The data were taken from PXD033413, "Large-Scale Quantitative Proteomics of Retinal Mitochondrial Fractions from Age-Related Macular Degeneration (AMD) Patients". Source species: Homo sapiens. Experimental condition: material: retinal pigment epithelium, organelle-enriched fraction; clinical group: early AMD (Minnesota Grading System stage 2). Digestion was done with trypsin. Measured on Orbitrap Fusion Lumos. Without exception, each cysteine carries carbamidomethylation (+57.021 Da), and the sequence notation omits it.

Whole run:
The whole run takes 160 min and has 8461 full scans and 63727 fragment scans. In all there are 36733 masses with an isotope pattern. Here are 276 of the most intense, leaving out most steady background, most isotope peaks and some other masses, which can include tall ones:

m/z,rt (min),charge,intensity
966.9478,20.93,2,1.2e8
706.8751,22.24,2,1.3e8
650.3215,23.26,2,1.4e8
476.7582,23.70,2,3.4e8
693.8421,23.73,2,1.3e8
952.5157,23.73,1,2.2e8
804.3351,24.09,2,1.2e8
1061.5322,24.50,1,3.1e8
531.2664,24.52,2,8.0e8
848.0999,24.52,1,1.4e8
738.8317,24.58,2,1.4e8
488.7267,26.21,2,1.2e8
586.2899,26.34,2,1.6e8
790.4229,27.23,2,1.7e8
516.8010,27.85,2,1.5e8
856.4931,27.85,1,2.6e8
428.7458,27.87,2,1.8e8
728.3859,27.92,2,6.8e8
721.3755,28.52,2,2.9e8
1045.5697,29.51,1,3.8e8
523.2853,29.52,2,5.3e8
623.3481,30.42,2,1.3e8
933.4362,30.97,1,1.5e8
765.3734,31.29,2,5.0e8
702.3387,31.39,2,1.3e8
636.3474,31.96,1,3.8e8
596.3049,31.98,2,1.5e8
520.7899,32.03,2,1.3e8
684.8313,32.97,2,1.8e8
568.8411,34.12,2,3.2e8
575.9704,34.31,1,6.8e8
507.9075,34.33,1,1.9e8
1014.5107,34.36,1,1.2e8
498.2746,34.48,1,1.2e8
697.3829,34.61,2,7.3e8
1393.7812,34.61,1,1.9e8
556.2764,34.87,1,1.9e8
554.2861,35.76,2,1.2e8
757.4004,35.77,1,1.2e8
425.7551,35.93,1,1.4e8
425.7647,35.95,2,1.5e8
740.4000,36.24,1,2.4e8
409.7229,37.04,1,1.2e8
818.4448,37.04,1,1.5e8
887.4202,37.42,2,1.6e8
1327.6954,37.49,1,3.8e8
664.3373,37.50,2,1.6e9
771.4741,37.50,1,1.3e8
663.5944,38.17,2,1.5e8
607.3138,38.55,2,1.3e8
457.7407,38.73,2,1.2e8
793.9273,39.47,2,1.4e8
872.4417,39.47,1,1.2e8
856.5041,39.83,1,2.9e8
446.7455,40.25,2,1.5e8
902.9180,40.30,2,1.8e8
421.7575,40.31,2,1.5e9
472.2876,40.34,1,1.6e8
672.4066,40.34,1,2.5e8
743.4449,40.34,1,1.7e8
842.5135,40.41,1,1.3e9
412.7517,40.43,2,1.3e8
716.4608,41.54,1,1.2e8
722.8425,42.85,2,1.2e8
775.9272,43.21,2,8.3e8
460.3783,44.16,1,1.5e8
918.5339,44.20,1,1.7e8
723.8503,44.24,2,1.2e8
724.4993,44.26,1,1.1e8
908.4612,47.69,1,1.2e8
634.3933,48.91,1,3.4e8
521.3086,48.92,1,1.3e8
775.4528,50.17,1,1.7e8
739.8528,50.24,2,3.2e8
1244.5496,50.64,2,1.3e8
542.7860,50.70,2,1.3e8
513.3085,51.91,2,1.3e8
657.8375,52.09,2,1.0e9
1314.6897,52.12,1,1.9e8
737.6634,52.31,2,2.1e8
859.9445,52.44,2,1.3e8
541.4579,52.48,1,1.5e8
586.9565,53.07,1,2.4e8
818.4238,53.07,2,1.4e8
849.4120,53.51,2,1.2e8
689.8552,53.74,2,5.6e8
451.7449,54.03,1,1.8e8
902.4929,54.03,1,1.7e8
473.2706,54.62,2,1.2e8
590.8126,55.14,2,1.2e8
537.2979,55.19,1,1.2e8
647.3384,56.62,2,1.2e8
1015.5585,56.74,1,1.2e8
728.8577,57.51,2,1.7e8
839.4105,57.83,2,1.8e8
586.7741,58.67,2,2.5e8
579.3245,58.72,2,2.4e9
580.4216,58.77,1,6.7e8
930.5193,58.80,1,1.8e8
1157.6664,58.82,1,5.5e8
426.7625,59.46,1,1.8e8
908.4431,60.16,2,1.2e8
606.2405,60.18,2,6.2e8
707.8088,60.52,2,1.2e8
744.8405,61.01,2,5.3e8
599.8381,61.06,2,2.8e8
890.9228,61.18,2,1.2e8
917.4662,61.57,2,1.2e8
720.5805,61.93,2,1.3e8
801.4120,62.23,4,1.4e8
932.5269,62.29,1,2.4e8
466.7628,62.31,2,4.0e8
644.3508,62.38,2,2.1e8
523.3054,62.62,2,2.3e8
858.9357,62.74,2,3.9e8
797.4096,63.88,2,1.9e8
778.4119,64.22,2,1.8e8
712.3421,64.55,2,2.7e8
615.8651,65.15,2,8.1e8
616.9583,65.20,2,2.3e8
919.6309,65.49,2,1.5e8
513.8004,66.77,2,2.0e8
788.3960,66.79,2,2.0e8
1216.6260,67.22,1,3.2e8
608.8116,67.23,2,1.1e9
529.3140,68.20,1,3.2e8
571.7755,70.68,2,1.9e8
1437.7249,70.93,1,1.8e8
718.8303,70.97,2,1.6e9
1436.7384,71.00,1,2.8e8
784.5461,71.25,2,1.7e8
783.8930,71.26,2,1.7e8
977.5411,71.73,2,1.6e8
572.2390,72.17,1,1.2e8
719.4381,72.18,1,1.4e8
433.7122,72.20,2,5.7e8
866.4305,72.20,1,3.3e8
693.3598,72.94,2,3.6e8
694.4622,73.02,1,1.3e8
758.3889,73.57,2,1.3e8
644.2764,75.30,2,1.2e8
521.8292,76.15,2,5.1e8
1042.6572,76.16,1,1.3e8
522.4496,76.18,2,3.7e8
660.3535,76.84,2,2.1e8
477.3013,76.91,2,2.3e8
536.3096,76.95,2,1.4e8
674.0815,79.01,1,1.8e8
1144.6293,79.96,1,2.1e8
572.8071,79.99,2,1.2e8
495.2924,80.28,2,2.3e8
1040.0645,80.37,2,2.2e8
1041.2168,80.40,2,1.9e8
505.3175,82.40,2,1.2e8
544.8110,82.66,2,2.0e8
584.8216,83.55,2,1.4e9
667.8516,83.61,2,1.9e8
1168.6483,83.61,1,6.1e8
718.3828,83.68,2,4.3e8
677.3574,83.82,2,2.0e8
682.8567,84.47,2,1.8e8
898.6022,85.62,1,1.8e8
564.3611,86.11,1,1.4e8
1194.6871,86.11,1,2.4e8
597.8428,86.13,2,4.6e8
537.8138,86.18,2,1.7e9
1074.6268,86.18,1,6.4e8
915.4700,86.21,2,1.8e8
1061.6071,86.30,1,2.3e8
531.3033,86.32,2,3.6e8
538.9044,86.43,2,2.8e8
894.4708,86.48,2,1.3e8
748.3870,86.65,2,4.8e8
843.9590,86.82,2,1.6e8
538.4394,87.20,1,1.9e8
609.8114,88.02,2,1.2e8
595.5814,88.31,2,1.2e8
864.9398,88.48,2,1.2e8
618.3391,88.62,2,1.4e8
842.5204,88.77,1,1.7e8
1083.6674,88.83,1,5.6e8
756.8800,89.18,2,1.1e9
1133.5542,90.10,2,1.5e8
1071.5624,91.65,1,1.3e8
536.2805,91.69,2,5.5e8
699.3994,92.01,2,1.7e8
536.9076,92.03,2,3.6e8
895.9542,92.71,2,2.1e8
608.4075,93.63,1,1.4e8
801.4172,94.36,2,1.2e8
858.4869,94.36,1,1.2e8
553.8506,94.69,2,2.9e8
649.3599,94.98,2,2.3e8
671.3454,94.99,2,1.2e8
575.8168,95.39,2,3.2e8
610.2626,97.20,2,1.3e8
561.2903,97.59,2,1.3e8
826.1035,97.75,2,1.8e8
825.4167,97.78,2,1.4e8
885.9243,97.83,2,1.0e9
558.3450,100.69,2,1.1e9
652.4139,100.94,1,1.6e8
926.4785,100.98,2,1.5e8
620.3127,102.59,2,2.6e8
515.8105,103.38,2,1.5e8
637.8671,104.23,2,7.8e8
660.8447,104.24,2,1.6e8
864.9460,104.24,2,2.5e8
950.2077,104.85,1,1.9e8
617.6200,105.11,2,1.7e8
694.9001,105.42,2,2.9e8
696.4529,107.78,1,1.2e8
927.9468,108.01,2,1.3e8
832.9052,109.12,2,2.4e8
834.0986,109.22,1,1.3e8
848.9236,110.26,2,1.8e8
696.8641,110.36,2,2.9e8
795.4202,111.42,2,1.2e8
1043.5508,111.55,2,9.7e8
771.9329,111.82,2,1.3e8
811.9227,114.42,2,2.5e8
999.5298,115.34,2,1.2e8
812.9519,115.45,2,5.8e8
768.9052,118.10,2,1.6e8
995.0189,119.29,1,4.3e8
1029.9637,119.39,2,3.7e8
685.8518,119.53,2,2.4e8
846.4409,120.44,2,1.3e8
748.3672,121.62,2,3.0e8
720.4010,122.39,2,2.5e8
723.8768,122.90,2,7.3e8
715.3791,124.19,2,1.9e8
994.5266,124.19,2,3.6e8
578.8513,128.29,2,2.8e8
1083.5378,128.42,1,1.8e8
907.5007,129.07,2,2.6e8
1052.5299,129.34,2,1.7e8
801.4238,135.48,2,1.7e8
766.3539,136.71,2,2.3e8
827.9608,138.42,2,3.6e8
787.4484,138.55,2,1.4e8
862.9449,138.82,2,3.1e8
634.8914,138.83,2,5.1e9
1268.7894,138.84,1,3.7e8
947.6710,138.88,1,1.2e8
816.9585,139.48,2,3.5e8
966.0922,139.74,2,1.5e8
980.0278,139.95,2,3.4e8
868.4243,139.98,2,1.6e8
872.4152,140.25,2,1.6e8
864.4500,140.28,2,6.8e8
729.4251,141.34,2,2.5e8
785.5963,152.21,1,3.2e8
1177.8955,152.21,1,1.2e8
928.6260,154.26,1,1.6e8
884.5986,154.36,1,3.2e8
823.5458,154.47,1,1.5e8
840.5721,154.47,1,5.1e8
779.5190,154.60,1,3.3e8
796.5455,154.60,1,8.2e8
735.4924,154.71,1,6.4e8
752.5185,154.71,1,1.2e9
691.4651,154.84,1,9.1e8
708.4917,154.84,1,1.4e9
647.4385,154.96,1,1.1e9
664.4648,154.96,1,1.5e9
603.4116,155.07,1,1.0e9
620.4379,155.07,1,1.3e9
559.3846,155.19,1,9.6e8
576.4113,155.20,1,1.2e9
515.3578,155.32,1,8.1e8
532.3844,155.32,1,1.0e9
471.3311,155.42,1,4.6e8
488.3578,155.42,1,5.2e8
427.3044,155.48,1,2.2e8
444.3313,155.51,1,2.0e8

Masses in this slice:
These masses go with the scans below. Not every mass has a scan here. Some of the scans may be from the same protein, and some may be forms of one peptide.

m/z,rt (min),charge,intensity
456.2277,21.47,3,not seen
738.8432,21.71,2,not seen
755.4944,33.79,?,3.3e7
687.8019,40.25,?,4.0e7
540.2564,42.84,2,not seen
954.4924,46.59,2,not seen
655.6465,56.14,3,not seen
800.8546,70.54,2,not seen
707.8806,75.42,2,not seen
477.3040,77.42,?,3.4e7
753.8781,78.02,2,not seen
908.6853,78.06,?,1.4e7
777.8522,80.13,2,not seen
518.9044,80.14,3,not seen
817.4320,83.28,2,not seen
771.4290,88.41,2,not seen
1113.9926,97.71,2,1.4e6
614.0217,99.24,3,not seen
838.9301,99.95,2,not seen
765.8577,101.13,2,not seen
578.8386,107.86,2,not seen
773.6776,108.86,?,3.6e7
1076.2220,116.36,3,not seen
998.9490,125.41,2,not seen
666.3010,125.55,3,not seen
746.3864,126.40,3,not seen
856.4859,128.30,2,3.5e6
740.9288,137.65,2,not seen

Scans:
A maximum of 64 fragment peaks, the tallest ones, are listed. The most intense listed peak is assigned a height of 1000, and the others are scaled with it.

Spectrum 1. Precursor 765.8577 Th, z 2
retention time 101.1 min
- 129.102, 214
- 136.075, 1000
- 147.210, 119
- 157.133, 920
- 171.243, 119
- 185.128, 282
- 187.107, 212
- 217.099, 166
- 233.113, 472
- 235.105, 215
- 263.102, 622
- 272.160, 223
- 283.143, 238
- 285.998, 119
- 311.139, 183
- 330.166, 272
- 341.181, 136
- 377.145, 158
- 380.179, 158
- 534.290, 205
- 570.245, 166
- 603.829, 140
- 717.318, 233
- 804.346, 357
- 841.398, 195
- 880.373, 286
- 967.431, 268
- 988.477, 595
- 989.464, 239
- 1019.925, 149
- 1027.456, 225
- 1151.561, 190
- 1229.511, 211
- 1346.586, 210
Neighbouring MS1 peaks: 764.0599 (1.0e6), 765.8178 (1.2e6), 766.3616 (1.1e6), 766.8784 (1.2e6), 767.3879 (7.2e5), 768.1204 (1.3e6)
Labelled peaks:
233.113: y2 +DV
380.179: y3 +F
804.346: y6 +NFY
1346.586: y11
185.128: b2 +AI
272.160: b3 +S
841.398: b8
988.477: b9 +F
157.133: a2
235.105: FD-CO internal
263.102: FD internal
283.143: FY-CO internal
311.139: FY internal
341.181: PDK internal
377.145: DNF internal
717.318: PDKDNF internal
136.075: imm. Y
Matches:
1) AISPDKDNFYFDV - 99%

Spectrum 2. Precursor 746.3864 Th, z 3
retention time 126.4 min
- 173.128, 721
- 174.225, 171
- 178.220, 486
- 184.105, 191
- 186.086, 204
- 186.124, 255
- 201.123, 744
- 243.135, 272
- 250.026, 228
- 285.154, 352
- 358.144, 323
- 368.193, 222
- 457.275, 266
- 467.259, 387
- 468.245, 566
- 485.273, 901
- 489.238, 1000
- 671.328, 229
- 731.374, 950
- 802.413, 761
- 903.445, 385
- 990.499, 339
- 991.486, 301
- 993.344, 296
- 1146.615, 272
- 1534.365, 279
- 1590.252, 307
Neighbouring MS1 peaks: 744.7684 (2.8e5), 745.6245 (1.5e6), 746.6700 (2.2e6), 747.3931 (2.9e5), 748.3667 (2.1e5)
Labelled peaks:
489.238: y4
731.374: y7 +GGK
802.413: y8 +A
990.499: y10 +ST
201.123: b2 +SL
485.273: b5 +ANV
1146.615: b12
243.135: y2-H2O
368.193: b4-H2O
467.259: b5-H2O
468.245: b5-NH3
173.128: a2
457.275: a5
186.086: AN internal
186.124: GK internal
285.154: ANV internal
358.144: PME internal
Matches:
1) SLANVILGGYGTTSTAGGKPMEI - 90%

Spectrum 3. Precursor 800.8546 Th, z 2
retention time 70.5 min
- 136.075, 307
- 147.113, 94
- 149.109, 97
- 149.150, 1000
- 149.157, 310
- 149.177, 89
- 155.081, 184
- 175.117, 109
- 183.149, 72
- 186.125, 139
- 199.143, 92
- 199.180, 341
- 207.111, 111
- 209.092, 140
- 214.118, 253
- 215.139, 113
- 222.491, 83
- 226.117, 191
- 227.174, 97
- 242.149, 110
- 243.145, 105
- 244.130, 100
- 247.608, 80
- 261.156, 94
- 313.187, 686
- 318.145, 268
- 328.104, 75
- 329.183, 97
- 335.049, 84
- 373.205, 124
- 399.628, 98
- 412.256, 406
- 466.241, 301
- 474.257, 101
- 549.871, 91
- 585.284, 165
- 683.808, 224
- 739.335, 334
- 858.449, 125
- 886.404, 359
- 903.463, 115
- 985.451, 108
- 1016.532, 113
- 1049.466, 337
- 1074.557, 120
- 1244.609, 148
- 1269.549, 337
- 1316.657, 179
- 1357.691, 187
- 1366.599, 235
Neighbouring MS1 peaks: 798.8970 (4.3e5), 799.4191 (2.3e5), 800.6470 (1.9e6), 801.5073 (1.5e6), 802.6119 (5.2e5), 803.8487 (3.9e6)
Labelled peaks:
175.117: y1 +R
466.241: y4 +GAY
739.335: y7 +TGD
886.404: y8 +F
1049.466: y9 +Y
1269.549: y11 +GY
1366.599: y12 +P
683.808: y12++
207.111: a2
318.145: YPG internal
136.075: imm. Y
Matches:
1) AYPGYYFTGDGAYR - 99%

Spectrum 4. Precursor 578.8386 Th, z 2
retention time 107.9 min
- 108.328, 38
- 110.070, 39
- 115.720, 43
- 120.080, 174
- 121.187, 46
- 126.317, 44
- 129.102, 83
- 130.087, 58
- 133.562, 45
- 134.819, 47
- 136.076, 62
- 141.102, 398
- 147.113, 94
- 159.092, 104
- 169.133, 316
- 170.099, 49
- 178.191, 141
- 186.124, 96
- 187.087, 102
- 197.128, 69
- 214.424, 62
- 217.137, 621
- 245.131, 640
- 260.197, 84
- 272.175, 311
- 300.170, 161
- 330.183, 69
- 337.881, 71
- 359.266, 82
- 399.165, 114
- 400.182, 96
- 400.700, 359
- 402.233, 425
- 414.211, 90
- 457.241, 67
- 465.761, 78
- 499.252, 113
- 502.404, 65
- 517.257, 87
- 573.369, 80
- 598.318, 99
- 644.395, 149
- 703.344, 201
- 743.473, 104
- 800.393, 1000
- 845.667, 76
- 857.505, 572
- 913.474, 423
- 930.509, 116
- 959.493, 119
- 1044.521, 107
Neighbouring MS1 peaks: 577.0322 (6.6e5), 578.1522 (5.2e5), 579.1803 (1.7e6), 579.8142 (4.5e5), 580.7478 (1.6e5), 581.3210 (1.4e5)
Labelled peaks:
147.113: y1 +K
260.197: y2 +I
359.266: y3 +V
573.369: y5 +DV
644.395: y6 +A
743.473: y7 +V
857.505: y8 +N
300.170: b2 +LW
414.211: b3 +N
129.102: y1-H2O
130.087: y1-NH3
272.175: a2
400.182: NVAD internal
159.092: imm. W
Matches:
1) LWNVADVVIK - 99%

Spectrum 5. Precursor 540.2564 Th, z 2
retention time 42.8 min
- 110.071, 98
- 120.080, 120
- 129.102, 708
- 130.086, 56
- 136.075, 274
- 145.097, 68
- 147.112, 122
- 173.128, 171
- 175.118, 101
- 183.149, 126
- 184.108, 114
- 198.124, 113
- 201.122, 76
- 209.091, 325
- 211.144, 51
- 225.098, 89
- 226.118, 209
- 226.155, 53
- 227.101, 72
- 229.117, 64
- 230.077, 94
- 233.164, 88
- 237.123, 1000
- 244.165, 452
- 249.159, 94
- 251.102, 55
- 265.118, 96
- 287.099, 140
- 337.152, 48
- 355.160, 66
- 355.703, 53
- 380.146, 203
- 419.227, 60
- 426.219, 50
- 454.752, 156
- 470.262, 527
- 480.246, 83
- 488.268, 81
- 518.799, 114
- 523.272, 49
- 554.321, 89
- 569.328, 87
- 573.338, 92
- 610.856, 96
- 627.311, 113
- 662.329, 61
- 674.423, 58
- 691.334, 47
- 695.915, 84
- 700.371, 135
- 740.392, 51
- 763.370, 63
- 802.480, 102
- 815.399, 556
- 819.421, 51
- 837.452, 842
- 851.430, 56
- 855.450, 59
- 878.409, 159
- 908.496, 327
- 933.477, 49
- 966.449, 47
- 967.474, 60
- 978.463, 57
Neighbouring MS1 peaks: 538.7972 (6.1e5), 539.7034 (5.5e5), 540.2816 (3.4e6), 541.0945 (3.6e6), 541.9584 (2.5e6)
Labelled peaks:
147.112: y1 +K
244.165: y2 +P
470.262: y4 +PE
569.328: y5 +V
700.371: y6 +M
815.399: y7 +D
978.463: y8 +Y
265.118: b2 +TY
380.146: b3 +D
129.102: y1-H2O
130.086: y1-NH3
226.155: y2-H2O
237.123: a2
136.075: imm. Y
Matches:
1) TYDMVPEPK - 99%

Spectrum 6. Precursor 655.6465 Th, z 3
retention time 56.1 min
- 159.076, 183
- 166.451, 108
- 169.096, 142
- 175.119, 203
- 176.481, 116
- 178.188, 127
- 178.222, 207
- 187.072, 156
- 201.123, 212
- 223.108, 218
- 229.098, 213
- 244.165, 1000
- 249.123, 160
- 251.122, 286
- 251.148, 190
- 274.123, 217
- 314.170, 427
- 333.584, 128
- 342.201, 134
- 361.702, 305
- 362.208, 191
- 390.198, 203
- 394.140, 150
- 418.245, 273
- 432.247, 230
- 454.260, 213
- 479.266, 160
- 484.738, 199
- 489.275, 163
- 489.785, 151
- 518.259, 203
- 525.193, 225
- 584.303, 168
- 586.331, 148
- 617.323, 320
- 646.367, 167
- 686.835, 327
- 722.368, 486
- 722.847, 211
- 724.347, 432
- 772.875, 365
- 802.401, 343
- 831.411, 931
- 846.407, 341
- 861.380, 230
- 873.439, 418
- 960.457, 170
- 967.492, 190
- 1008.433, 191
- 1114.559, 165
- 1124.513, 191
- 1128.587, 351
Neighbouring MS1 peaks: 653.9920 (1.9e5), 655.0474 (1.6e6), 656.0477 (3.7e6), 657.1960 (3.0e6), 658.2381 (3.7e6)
Labelled peaks:
390.198: y3 +NEK
518.259: y4 +Q
617.323: y5 +V
967.492: y8 +NHV
1114.559: y9 +F
686.835: y12++ +GSN
772.875: y14++ +TA
846.407: y15++ +F
274.123: b3 +AAM
724.347: b14++
251.122: y4-NH3++
Matches:
1) AAMFTAGSNFNHVVQNEK - 90%

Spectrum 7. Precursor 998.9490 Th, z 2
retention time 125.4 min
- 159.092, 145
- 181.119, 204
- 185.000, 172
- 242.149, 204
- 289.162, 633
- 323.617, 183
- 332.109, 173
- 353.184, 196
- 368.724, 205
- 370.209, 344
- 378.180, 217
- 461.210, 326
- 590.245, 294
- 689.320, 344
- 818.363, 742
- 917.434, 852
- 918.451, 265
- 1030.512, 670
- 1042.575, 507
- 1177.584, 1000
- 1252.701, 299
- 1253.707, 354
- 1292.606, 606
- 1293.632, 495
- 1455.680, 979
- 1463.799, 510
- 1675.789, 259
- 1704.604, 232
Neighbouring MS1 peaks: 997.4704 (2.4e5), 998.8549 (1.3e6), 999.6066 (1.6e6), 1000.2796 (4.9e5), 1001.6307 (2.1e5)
Labelled peaks:
289.162: y2 +NR
461.210: y4 +GD
590.245: y5 +E
689.320: y6 +V
818.363: y7 +E
917.434: y8 +V
1030.512: y9 +L
1177.584: y10 +F
1292.606: y11 +D
1455.680: y12 +Y
1675.789: y14 +GY
Matches:
1) FSSGYYDFLVEVEGDNR - 99%

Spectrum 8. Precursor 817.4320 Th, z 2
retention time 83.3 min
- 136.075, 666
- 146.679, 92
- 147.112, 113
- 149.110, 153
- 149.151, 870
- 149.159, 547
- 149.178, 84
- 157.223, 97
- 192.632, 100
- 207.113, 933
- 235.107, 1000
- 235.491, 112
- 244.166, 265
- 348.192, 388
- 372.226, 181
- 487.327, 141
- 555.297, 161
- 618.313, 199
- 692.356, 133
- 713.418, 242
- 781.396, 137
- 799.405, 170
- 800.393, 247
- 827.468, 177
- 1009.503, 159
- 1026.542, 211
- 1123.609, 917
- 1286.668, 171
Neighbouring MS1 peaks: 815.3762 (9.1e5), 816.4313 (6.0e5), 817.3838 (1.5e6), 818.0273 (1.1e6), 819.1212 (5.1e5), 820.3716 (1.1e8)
Labelled peaks:
147.112: y1 +K
487.327: y4 +LLN
713.418: y6 +PE
827.468: y7 +N
1026.542: y9 +AQ
1123.609: y10 +P
1286.668: y11 +Y
235.107: b2 +SF
348.192: b3 +I
207.113: a2
136.075: imm. Y
Matches:
1) SFIYPAQNPELLNK - 99%

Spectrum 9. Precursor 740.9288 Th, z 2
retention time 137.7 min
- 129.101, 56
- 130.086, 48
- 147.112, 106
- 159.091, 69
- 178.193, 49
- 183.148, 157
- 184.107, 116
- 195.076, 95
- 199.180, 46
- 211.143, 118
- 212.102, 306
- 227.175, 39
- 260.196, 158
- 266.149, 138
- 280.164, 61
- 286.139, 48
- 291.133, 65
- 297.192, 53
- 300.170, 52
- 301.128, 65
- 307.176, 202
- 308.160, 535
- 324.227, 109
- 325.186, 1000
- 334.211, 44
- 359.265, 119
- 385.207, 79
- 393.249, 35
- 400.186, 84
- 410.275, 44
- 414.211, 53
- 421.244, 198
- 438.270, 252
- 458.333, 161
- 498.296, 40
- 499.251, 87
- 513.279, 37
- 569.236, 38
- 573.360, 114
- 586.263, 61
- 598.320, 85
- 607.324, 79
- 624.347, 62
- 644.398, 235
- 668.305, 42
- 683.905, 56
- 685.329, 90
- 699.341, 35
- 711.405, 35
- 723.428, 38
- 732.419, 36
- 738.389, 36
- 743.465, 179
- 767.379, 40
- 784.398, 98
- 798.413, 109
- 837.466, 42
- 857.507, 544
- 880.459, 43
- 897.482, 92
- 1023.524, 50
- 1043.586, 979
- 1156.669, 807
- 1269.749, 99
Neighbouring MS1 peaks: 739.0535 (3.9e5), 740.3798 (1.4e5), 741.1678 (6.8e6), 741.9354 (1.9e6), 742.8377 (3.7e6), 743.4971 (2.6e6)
Relative to scan 4, this peptide measures about 324.18 Da heavier. Shared peaks include that scan's y1, y2, y3, y5, y6, y7 and y8. Moved by the same mass: scan 4's b2 to 624.347 (b5 here), b3 to 738.389 (b6 here).
Labelled peaks:
147.112: y1 +K
260.196: y2 +I
359.265: y3 +V
458.333: y4 +V
573.360: y5 +D
644.398: y6 +A
743.465: y7 +V
857.507: y8 +N
1043.586: y9 +W
1156.669: y10 +L
1269.749: y11 +I
683.905: y12++ +P
212.102: b2 +NP
325.186: b3 +I
438.270: b4 +L
624.347: b5 +W
738.389: b6 +N
837.466: b7 +V
1023.524: b9 +AD
129.101: y1-H2O
130.086: y1-NH3
195.076: b2-NH3
307.176: b3-H2O
308.160: b3-NH3
421.244: b4-NH3
607.324: b5-NH3
184.107: a2
297.192: a3
410.275: a4
732.419: prec-NH3++
183.148: PI-CO internal
199.180: IL-CO internal
211.143: PI internal
227.175: IL internal
286.139: VAD internal
300.170: LW internal
301.128: WN internal
324.227: PIL internal
385.207: VADV internal
414.211: LWN internal
513.279: LWNV internal
159.091: imm. W
Matches:
1) NPILWNVADVVIK - 99%

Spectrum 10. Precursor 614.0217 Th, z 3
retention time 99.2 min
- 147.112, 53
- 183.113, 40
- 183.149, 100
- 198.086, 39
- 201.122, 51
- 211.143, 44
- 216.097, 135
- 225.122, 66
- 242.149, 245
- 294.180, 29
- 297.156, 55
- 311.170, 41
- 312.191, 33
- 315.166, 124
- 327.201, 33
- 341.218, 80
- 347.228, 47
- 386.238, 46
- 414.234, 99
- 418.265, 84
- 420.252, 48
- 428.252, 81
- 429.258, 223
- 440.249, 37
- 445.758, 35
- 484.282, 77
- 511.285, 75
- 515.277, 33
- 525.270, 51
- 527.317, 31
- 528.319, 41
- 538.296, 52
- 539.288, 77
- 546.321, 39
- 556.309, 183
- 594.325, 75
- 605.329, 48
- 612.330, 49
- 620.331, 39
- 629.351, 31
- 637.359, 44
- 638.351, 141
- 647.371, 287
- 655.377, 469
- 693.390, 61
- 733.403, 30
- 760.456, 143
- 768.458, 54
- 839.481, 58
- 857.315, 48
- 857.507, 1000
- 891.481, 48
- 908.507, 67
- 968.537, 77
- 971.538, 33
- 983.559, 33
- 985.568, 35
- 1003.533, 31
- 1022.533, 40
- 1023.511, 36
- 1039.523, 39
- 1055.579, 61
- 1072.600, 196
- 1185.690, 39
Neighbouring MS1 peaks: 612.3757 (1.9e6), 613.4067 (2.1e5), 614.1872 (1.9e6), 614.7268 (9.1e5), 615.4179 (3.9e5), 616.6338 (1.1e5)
Labelled peaks:
147.112: y1 +K
347.228: y3 +TV
418.265: y4 +A
546.321: y5 +Q
647.371: y6 +T
760.456: y7 +L
857.507: y8 +P
429.258: y8++
985.568: y9 +Q
1072.600: y10 +S
1185.690: y11 +L
242.149: b2 +LQ
341.218: b3 +V
556.309: b5 +TN
655.377: b6 +V
768.458: b7 +L
983.559: b9 +SQ
201.122: y4-NH3++
528.319: y5-H2O
420.252: y8-H2O++
968.537: y9-NH3
484.282: y9-H2O++
1055.579: y10-NH3
225.122: b2-NH3
538.296: b5-H2O
637.359: b6-H2O
638.351: b6-NH3
183.149: PL-CO internal
198.086: TN-H2O internal
211.143: PL internal
216.097: TN internal
294.180: PLT-H2O internal
297.156: VTN-H2O internal
312.191: PLT internal
315.166: VTN internal
327.201: NVL internal
414.234: VTNV internal
428.252: TNVL internal
440.249: QPLT internal
511.285: PLTQA internal
612.330: PLTQAT internal
Matches:
1) LQVTNVLSQPLTQATVK - 99%

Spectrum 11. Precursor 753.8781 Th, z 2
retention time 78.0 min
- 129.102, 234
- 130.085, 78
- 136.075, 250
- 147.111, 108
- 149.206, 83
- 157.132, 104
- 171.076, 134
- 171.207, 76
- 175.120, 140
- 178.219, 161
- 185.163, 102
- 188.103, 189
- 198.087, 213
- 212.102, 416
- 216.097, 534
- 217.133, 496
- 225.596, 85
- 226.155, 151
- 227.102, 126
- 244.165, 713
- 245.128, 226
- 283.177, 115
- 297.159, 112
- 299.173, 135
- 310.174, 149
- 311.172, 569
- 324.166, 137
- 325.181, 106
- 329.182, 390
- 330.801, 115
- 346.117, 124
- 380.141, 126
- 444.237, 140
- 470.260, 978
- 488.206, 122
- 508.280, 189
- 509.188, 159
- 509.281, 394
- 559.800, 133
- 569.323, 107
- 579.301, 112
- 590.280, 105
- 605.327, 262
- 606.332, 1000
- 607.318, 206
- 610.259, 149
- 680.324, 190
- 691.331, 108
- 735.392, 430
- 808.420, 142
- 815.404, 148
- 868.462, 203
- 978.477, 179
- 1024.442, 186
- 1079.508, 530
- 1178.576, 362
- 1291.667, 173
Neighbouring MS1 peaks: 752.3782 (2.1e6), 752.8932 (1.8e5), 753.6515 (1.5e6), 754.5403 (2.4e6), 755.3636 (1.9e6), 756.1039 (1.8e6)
Against scan 5, the neutral mass is about 427.24 Da heavier. Shared peaks include that scan's y1, y2, y4, y5, y7 and y8.
Labelled peaks:
147.111: y1 +K
244.165: y2 +P
470.260: y4 +PE
569.323: y5 +V
815.404: y7 +DM
978.477: y8 +Y
1079.508: y9 +T
1178.576: y10 +V
1291.667: y11 +L
216.097: b2 +NT
329.182: b3 +L
129.102: y1-H2O
130.085: y1-NH3
226.155: y2-H2O
198.087: b2-H2O
311.172: b3-H2O
188.103: a2
227.102: PE internal
136.075: imm. Y
Matches:
1) NTLVTYDMVPEPK - 99%

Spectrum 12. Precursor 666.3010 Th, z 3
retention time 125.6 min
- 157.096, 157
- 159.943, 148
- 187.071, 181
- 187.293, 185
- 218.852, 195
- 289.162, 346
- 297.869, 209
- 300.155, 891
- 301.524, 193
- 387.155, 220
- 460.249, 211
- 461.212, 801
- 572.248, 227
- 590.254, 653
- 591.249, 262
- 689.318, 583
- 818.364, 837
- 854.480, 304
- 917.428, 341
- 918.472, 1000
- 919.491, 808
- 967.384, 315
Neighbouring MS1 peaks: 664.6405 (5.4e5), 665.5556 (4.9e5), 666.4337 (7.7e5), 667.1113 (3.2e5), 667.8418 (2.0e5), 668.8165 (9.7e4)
Same neutral mass as scan 7, at another charge and at about the same time. The peaks in common include that scan's y2, y4, y5, y6, y7 and y8.
Labelled peaks:
289.162: y2 +NR
461.212: y4 +GD
590.254: y5 +E
689.318: y6 +V
818.364: y7 +E
917.428: y8 +V
967.384: b8
572.248: y5-H2O
187.071: EG internal
Matches:
1) FSSGYYDFLVEVEGDNR - 90%

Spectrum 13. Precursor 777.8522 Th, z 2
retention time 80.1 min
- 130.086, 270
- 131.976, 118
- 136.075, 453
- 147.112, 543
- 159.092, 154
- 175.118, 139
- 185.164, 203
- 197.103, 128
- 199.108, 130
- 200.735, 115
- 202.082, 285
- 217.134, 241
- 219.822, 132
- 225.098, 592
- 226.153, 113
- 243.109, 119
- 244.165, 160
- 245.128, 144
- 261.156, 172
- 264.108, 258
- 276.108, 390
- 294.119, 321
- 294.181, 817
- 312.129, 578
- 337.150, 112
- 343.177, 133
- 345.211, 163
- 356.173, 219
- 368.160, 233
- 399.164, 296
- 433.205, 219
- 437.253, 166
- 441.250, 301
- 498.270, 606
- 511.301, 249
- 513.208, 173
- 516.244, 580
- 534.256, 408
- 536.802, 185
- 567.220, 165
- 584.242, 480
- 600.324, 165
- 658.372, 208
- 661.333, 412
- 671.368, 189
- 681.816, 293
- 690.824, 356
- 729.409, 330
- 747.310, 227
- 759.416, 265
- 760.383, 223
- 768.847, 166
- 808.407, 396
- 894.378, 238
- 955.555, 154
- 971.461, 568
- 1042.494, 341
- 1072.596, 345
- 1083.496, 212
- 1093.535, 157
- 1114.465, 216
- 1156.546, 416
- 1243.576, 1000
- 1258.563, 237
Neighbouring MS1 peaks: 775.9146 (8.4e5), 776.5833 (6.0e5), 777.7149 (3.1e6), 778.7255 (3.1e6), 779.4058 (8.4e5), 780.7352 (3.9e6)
Labelled peaks:
147.112: y1 +K
294.181: y2 +F
441.250: y3 +F
498.270: y4 +G
661.333: y5 +Y
808.407: y6 +F
971.461: y7 +Y
1042.494: y8 +A
1156.546: y9 +N
1243.576: y10 +S
690.824: y11++ +H
312.129: b3 +SSH
399.164: b4 +S
513.208: b5 +N
584.242: b6 +A
747.310: b7 +Y
894.378: b8 +F
1114.465: b10 +YG
130.086: y1-NH3
681.816: y11-H2O++
294.119: b3-H2O
567.220: b6-NH3
768.847: prec-H2O++
197.103: SH-CO internal
202.082: SN internal
225.098: SH internal
368.160: FYG internal
136.075: imm. Y
Matches:
1) SSHSNAYFYGFFK - 99%
Likely also present: VISHYAGQDATDPFVAFHINK, 3+, precursor 777.39. Ions: y2 261.156, b4 437.253, y4 511.301, y6 729.409, y9 1072.596, b12 1258.563

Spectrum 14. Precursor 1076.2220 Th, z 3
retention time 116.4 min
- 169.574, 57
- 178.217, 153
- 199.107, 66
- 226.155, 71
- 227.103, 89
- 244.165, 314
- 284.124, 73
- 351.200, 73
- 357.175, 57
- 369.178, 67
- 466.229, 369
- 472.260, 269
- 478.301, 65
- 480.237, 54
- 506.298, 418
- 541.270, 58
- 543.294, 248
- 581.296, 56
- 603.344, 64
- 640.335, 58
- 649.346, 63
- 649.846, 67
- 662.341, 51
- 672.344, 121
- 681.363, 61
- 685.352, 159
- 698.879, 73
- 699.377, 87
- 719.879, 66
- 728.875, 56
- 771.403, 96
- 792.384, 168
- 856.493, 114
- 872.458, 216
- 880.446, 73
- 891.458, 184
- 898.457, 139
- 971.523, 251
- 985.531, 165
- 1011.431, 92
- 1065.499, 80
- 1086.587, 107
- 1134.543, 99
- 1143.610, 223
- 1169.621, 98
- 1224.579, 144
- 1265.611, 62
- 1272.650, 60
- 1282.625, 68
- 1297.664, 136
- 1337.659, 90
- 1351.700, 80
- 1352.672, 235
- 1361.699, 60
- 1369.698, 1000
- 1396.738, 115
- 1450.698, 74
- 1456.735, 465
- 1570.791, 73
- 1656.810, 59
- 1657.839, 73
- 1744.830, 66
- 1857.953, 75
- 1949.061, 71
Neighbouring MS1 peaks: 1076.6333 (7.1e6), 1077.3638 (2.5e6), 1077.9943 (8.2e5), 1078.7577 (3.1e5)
Labelled peaks:
244.165: y2 +PK
472.260: y4 +PM
543.294: y5 +A
672.344: y6 +E
771.403: y7 +V
872.458: y8 +T
985.531: y9 +L
1086.587: y10 +T
1143.610: y11 +G
1272.650: y12 +E
1369.698: y13 +P
685.352: y13++
1456.735: y14 +S
728.875: y14++
506.298: b4
603.344: b5 +P
856.493: b8 +PGV
971.523: b9 +D
1169.621: b11 +PT
1297.664: b12 +Q
649.346: b12++
1396.738: b13 +V
698.879: b13++
1570.791: b15 +SS
1657.839: b16 +S
1857.953: b18 +LS
226.155: y2-H2O
1351.700: y13-H2O
1352.672: y13-NH3
719.879: y14-H2O++
640.335: b12-H2O++
478.301: a4
199.107: PT internal
227.103: PE internal
284.124: PEG internal
351.200: PPGV internal
369.178: PGVD internal
466.229: PPGVD internal
649.846: b12++ isotope
699.377: b13++ isotope
Matches:
1) KYTLPPGVDPTQVSSSLSPEGTLTVEAPMPK - 99%

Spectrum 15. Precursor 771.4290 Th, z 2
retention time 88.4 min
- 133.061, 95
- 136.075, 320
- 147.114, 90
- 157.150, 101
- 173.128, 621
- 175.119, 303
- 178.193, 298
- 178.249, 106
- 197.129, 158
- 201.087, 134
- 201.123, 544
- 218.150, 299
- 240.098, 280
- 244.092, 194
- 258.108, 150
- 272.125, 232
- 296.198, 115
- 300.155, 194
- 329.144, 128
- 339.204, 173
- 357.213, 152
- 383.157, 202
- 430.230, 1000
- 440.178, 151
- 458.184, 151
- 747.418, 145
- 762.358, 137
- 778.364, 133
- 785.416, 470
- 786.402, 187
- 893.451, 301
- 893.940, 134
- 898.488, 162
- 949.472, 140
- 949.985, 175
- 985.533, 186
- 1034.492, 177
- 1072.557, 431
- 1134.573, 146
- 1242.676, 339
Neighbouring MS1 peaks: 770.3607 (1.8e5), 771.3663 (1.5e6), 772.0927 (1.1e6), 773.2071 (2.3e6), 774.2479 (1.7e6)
Labelled peaks:
147.114: y1 +K
218.150: y2 +A
430.230: y4 +PD
785.416: y8
898.488: y9 +L
985.533: y10 +S
1072.557: y11 +S
1242.676: y13 +GL
201.123: b2 +SI
357.213: b4 +VG
339.204: b4-H2O
173.128: a2
197.129: VP internal
Matches:
1) SIVGLSSLGAQVPDAK - 99%

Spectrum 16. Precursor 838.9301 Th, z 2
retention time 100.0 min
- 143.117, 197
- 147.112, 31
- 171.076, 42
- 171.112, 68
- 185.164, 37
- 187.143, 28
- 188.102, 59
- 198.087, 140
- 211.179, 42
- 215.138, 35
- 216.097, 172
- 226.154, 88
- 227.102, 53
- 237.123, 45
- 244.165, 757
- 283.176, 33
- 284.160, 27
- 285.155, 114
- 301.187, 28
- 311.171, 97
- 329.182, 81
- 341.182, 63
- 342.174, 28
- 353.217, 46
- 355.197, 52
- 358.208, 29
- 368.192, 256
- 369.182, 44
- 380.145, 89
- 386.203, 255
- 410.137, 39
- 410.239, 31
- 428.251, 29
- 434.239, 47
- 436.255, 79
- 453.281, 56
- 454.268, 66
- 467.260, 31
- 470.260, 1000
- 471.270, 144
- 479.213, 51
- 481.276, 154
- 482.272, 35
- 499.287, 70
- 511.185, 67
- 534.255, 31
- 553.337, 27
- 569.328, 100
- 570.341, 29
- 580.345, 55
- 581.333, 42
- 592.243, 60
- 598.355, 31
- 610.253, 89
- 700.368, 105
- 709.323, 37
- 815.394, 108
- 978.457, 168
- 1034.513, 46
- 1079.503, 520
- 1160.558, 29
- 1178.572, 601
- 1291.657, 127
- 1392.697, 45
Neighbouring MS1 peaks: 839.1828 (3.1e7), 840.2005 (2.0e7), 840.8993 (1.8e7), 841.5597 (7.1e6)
Against scan 11, the neutral mass is about 170.10 Da heavier. Shared peaks include that scan's y2, y4, y5, y7, y8, y9, y10 and y11. Shifted by that mass: scan 11's b2 to 386.203 (b4 here), b3 to 499.287 (b5 here).
Labelled peaks:
147.112: y1 +K
244.165: y2 +P
470.260: y4 +PE
569.328: y5 +V
700.368: y6 +M
815.394: y7 +D
978.457: y8 +Y
1079.503: y9 +T
1178.572: y10 +V
1291.657: y11 +L
1392.697: y12 +T
171.112: b2 +GI
285.155: b3 +N
386.203: b4 +T
499.287: b5 +L
598.355: b6 +V
226.154: y2-H2O
355.197: y3-H2O
1160.558: y10-H2O
368.192: b4-H2O
481.276: b5-H2O
580.345: b6-H2O
581.333: b6-NH3
143.117: a2
358.208: a4
187.143: TL-CO internal
188.102: NT-CO internal
198.087: NT-H2O internal
215.138: TL internal
216.097: NT internal
227.102: PE internal
311.171: INT-H2O internal
329.182: INT internal
380.145: TYD internal
410.137: YDM internal
428.251: NTLV internal
479.213: VTYD internal
511.185: TYDM internal
Matches:
1) GINTLVTYDMVPEPK - 99%

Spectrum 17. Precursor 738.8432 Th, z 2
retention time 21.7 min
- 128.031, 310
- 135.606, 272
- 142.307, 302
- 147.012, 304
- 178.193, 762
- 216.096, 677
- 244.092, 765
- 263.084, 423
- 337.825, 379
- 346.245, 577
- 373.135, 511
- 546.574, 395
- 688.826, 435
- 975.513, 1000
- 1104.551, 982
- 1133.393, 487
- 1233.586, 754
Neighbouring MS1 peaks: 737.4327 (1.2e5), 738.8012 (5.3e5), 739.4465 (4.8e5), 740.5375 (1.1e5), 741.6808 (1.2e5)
Labelled peaks:
346.245: y3 +KAK
975.513: y9
1104.551: y10 +E
1233.586: y11 +E
244.092: b2 +NE
373.135: b3 +E
216.096: a2
Matches:
1) NEEEGNSEEIKAK - 90%

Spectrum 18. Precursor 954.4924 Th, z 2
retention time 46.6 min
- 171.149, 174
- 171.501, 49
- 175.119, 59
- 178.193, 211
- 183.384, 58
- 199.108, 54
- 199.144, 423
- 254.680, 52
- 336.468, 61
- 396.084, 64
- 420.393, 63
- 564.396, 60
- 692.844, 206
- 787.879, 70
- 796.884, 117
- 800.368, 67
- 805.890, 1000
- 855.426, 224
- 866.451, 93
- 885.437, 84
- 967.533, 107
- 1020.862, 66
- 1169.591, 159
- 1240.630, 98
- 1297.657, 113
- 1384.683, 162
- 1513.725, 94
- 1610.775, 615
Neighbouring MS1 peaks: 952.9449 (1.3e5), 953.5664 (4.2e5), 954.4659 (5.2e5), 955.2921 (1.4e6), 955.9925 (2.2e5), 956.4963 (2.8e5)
Labelled peaks:
175.119: y1 +R
967.533: y8
1169.591: y10 +SD
1240.630: y11 +A
1384.683: y13 +GS
692.844: y13++
1513.725: y14 +E
1610.775: y15 +P
805.890: y15++
855.426: y16++ +V
199.144: b2 +VV
796.884: y15-H2O++
171.149: a2
Matches:
1) VVVPEGSASDTHEQAILR - 90%

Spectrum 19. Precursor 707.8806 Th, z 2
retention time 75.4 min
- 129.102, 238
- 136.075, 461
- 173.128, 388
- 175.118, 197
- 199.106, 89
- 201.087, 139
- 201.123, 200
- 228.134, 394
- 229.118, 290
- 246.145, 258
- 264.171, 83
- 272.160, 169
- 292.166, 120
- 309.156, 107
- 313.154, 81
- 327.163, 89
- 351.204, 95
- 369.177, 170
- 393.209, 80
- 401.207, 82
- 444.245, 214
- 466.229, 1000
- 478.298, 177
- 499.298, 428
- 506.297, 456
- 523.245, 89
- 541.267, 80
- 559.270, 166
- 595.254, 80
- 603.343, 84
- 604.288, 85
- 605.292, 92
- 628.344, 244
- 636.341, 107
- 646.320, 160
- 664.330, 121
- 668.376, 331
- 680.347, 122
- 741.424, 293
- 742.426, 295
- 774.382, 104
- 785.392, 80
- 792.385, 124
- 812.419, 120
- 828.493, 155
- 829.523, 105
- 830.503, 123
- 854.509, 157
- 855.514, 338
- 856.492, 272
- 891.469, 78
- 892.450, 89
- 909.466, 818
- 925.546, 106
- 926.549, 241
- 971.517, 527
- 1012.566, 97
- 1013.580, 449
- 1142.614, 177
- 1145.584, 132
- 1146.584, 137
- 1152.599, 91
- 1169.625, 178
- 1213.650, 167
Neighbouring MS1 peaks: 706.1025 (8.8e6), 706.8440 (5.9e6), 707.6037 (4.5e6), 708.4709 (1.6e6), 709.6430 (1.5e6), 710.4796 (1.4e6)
Compared with scan 14, this peptide measures about 1811.90 Da lighter. The peaks in common include that scan's b4, b5, b8, b9 and b11.
Labelled peaks:
246.145: y2 +QV
444.245: y4 +PT
559.270: y5 +D
812.419: y8 +PGV
909.466: y9 +P
292.166: b2 +KY
393.209: b3 +T
506.297: b4 +L
603.343: b5 +P
856.492: b8 +PGV
971.517: b9 +D
1169.625: b11 +PT
228.134: y2-H2O
229.118: y2-NH3
541.267: y5-H2O
892.450: y9-NH3
1152.599: b11-NH3
264.171: a2
828.493: a8
351.204: PPGV internal
369.177: PGVD internal
466.229: PPGVD internal
136.075: imm. Y
Matches:
1) KYTLPPGVDPTQV - 99%

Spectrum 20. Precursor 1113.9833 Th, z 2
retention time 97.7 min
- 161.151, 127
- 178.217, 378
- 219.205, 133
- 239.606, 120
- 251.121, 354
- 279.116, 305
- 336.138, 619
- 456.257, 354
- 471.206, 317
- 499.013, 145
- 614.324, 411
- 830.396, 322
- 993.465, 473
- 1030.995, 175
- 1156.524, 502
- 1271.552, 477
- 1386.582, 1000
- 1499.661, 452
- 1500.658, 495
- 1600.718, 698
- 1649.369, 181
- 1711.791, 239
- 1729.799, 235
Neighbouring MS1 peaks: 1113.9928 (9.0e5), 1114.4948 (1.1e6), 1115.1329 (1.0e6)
Labelled peaks:
456.257: y4
614.324: y6 +AS
830.396: y8 +TD
993.465: y9 +Y
1156.524: y10 +Y
1271.552: y11 +D
1386.582: y12 +D
1499.661: y13 +I
1600.718: y14 +T
279.116: b2 +MF
336.138: b3 +G
251.121: a2
1500.658: y13 isotope
Matches:
1) MFGYQTIDDYYTDASPSPR - 99%

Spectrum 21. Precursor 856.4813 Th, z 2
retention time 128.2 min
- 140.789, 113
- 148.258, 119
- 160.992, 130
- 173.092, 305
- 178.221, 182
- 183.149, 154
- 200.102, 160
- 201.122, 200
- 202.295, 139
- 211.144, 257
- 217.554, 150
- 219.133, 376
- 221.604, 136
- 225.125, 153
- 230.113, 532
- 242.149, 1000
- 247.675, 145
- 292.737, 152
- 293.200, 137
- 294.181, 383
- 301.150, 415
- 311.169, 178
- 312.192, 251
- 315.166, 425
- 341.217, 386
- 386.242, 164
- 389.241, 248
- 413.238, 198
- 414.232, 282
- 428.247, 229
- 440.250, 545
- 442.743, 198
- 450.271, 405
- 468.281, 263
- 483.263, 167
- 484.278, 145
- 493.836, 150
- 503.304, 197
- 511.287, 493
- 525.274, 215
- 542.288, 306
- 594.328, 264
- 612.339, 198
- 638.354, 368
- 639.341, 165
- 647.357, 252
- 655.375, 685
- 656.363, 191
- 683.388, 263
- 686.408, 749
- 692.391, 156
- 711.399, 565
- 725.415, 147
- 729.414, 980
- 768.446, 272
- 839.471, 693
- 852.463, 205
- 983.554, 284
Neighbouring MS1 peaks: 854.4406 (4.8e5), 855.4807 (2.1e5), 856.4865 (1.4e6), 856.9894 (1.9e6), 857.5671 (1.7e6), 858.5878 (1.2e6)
Compared with scan 10, this peptide measures about 128.10 Da lighter. The peaks in common include scan 10's b2, b3, b6 and b9. Moved by the same mass: that scan's y3 to 219.133 (y2 here), y8 to 729.414 (y7 here).
Labelled peaks:
219.133: y2 +TV
729.414: y7
242.149: b2 +LQ
341.217: b3 +V
655.375: b6 +TNV
983.554: b9 +LSQ
201.122: y2-H2O
711.399: y7-H2O
225.125: b2-NH3
638.354: b6-NH3
294.181: PLT-H2O internal
301.150: TQA internal
312.192: PLT internal
315.166: VTN internal
414.232: VTNV internal
428.247: TNVL internal
440.250: QPLT internal
511.287: PLTQA internal
Matches:
1) LQVTNVLSQPLTQATV - 85%

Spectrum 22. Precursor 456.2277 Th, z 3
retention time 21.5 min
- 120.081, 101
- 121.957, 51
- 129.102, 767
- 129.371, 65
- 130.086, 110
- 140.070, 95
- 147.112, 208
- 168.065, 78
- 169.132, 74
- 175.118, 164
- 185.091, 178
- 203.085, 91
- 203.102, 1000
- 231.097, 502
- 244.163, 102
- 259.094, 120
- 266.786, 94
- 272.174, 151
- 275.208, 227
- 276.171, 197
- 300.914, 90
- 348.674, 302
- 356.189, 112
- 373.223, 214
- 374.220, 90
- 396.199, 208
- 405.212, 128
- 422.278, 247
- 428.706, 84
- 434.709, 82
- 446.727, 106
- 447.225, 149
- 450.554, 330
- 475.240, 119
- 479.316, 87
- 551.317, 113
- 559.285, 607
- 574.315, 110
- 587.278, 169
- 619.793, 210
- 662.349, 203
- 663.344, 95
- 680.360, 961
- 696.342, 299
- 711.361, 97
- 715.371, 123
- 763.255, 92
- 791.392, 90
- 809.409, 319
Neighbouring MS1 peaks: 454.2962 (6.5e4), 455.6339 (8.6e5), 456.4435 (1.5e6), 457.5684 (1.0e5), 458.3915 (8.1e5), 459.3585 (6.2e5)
Labelled peaks:
175.118: y1 +R
276.171: y2 +T
373.223: y3 +P
559.285: y5 +GE
696.342: y6 +H
348.674: y6++
405.212: y7++ +L
619.793: y11++
356.189: y3-NH3
450.554: prec-NH3+++
Matches:
1) KGDQELHGEPTR - 99%
Likely also present: TEEEFKK, 2+, precursor 455.73. Ions: y1 147.112, b2 231.097, y2 275.208, y3 422.278, y4 551.317, y5 680.360, y6 809.409

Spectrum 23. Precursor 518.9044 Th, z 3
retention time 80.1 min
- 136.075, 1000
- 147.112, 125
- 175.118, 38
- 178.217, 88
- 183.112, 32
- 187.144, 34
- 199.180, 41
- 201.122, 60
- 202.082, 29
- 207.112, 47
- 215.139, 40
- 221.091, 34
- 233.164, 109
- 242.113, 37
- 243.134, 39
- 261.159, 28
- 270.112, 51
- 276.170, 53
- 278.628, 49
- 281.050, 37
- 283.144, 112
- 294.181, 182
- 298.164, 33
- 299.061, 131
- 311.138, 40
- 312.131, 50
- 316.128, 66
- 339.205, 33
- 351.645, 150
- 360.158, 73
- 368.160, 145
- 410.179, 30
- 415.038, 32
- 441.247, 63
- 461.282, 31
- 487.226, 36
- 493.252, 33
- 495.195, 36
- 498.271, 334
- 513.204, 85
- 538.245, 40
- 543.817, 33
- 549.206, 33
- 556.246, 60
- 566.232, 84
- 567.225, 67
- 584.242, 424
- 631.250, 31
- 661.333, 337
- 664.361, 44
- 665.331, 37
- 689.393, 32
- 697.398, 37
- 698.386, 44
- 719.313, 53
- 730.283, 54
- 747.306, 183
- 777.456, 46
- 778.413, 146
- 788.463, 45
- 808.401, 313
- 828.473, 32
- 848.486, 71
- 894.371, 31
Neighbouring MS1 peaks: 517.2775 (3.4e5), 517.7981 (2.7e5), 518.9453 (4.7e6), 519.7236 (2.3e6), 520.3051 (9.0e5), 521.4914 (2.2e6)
Same neutral mass as scan 13, at another charge and at about the same time. The peaks in common include scan 13's b7, b8, y1, y2, y3, y4, y5 and y6.
Labelled peaks:
147.112: y1 +K
294.181: y2 +F
441.247: y3 +F
498.271: y4 +G
661.333: y5 +Y
808.401: y6 +F
312.131: b3 +SSH
513.204: b5 +SN
584.242: b6 +A
747.306: b7 +Y
894.371: b8 +F
276.170: y2-H2O
495.195: b5-H2O
566.232: b6-H2O
730.283: b7-NH3
556.246: a6
719.313: a7
202.082: SN internal
221.091: YG internal
283.144: YF-CO internal
311.138: YF internal
368.160: FYG internal
410.179: HSNA internal
136.075: imm. Y
Matches:
1) SSHSNAYFYGFFK - 99%

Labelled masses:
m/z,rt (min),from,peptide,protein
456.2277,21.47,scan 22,KGDQELHGEPTR,CADM3
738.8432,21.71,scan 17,NEEEGNSEEIKAK,ZMPSTE24
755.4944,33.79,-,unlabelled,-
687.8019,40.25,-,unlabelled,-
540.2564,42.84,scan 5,TYDMVPEPK,COX5A
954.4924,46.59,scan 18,VVVPEGSASDTHEQAILR,RPN2
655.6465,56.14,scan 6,AAMFTAGSNFNHVVQNEK,ICMT
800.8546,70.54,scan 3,AYPGYYFTGDGAYR,ACSS1
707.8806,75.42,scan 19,KYTLPPGVDPTQV,HSPB1
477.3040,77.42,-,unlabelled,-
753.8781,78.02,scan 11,NTLVTYDMVPEPK,COX5A
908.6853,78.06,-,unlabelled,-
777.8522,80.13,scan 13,SSHSNAYFYGFFK,ZMPSTE24
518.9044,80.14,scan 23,SSHSNAYFYGFFK,ZMPSTE24
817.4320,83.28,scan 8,SFIYPAQNPELLNK,NNT
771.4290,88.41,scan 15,SIVGLSSLGAQVPDAK,RPN2
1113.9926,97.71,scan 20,MFGYQTIDDYYTDASPSPR,ABHD3
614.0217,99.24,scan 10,LQVTNVLSQPLTQATVK,RPN2
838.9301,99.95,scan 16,GINTLVTYDMVPEPK,COX5A
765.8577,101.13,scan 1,AISPDKDNFYFDV,NNT
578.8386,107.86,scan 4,LWNVADVVIK,RPN2
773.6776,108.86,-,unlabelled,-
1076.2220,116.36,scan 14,KYTLPPGVDPTQVSSSLSPEGTLTVEAPMPK,HSPB1
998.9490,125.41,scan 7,FSSGYYDFLVEVEGDNR,RPN2
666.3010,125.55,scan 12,FSSGYYDFLVEVEGDNR,RPN2
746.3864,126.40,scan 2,SLANVILGGYGTTSTAGGKPMEI,NNT
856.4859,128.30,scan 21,LQVTNVLSQPLTQATV,RPN2
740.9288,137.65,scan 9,NPILWNVADVVIK,RPN2

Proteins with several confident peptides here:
- Scans 1, 2 and 8: 3 peptides of NAD(P) transhydrogenase, mitochondrial (NNT, Q13423). These scans cover residues 153-166, 398-410 and 883-905 of its 1086 residues.
- Scans 4, 7, 9, 10, 12, 15, 18 and 21: 7 peptides of Dolichyl-diphosphooligosaccharide--protein glycosyltransferase subunit 2 (RPN2, P04844). These scans cover residues 54-69, 272-306, 341-357 and 492-504 of its 631 residues.
- Scans 5, 11 and 16: 3 peptides of Cytochrome c oxidase subunit 5A, mitochondrial (COX5A, P20674). These scans cover residues 73-87 of its 150 residues.
- Scans 13, 17 and 23: 2 peptides of CAAX prenyl protease 1 homolog (ZMPSTE24, O75844). These scans cover residues 261-273 and 304-316 of its 475 residues.
- Scans 14 and 19: 2 peptides of Heat shock protein beta-1 (HSPB1, P04792). These scans cover residues 141-171 of its 205 residues.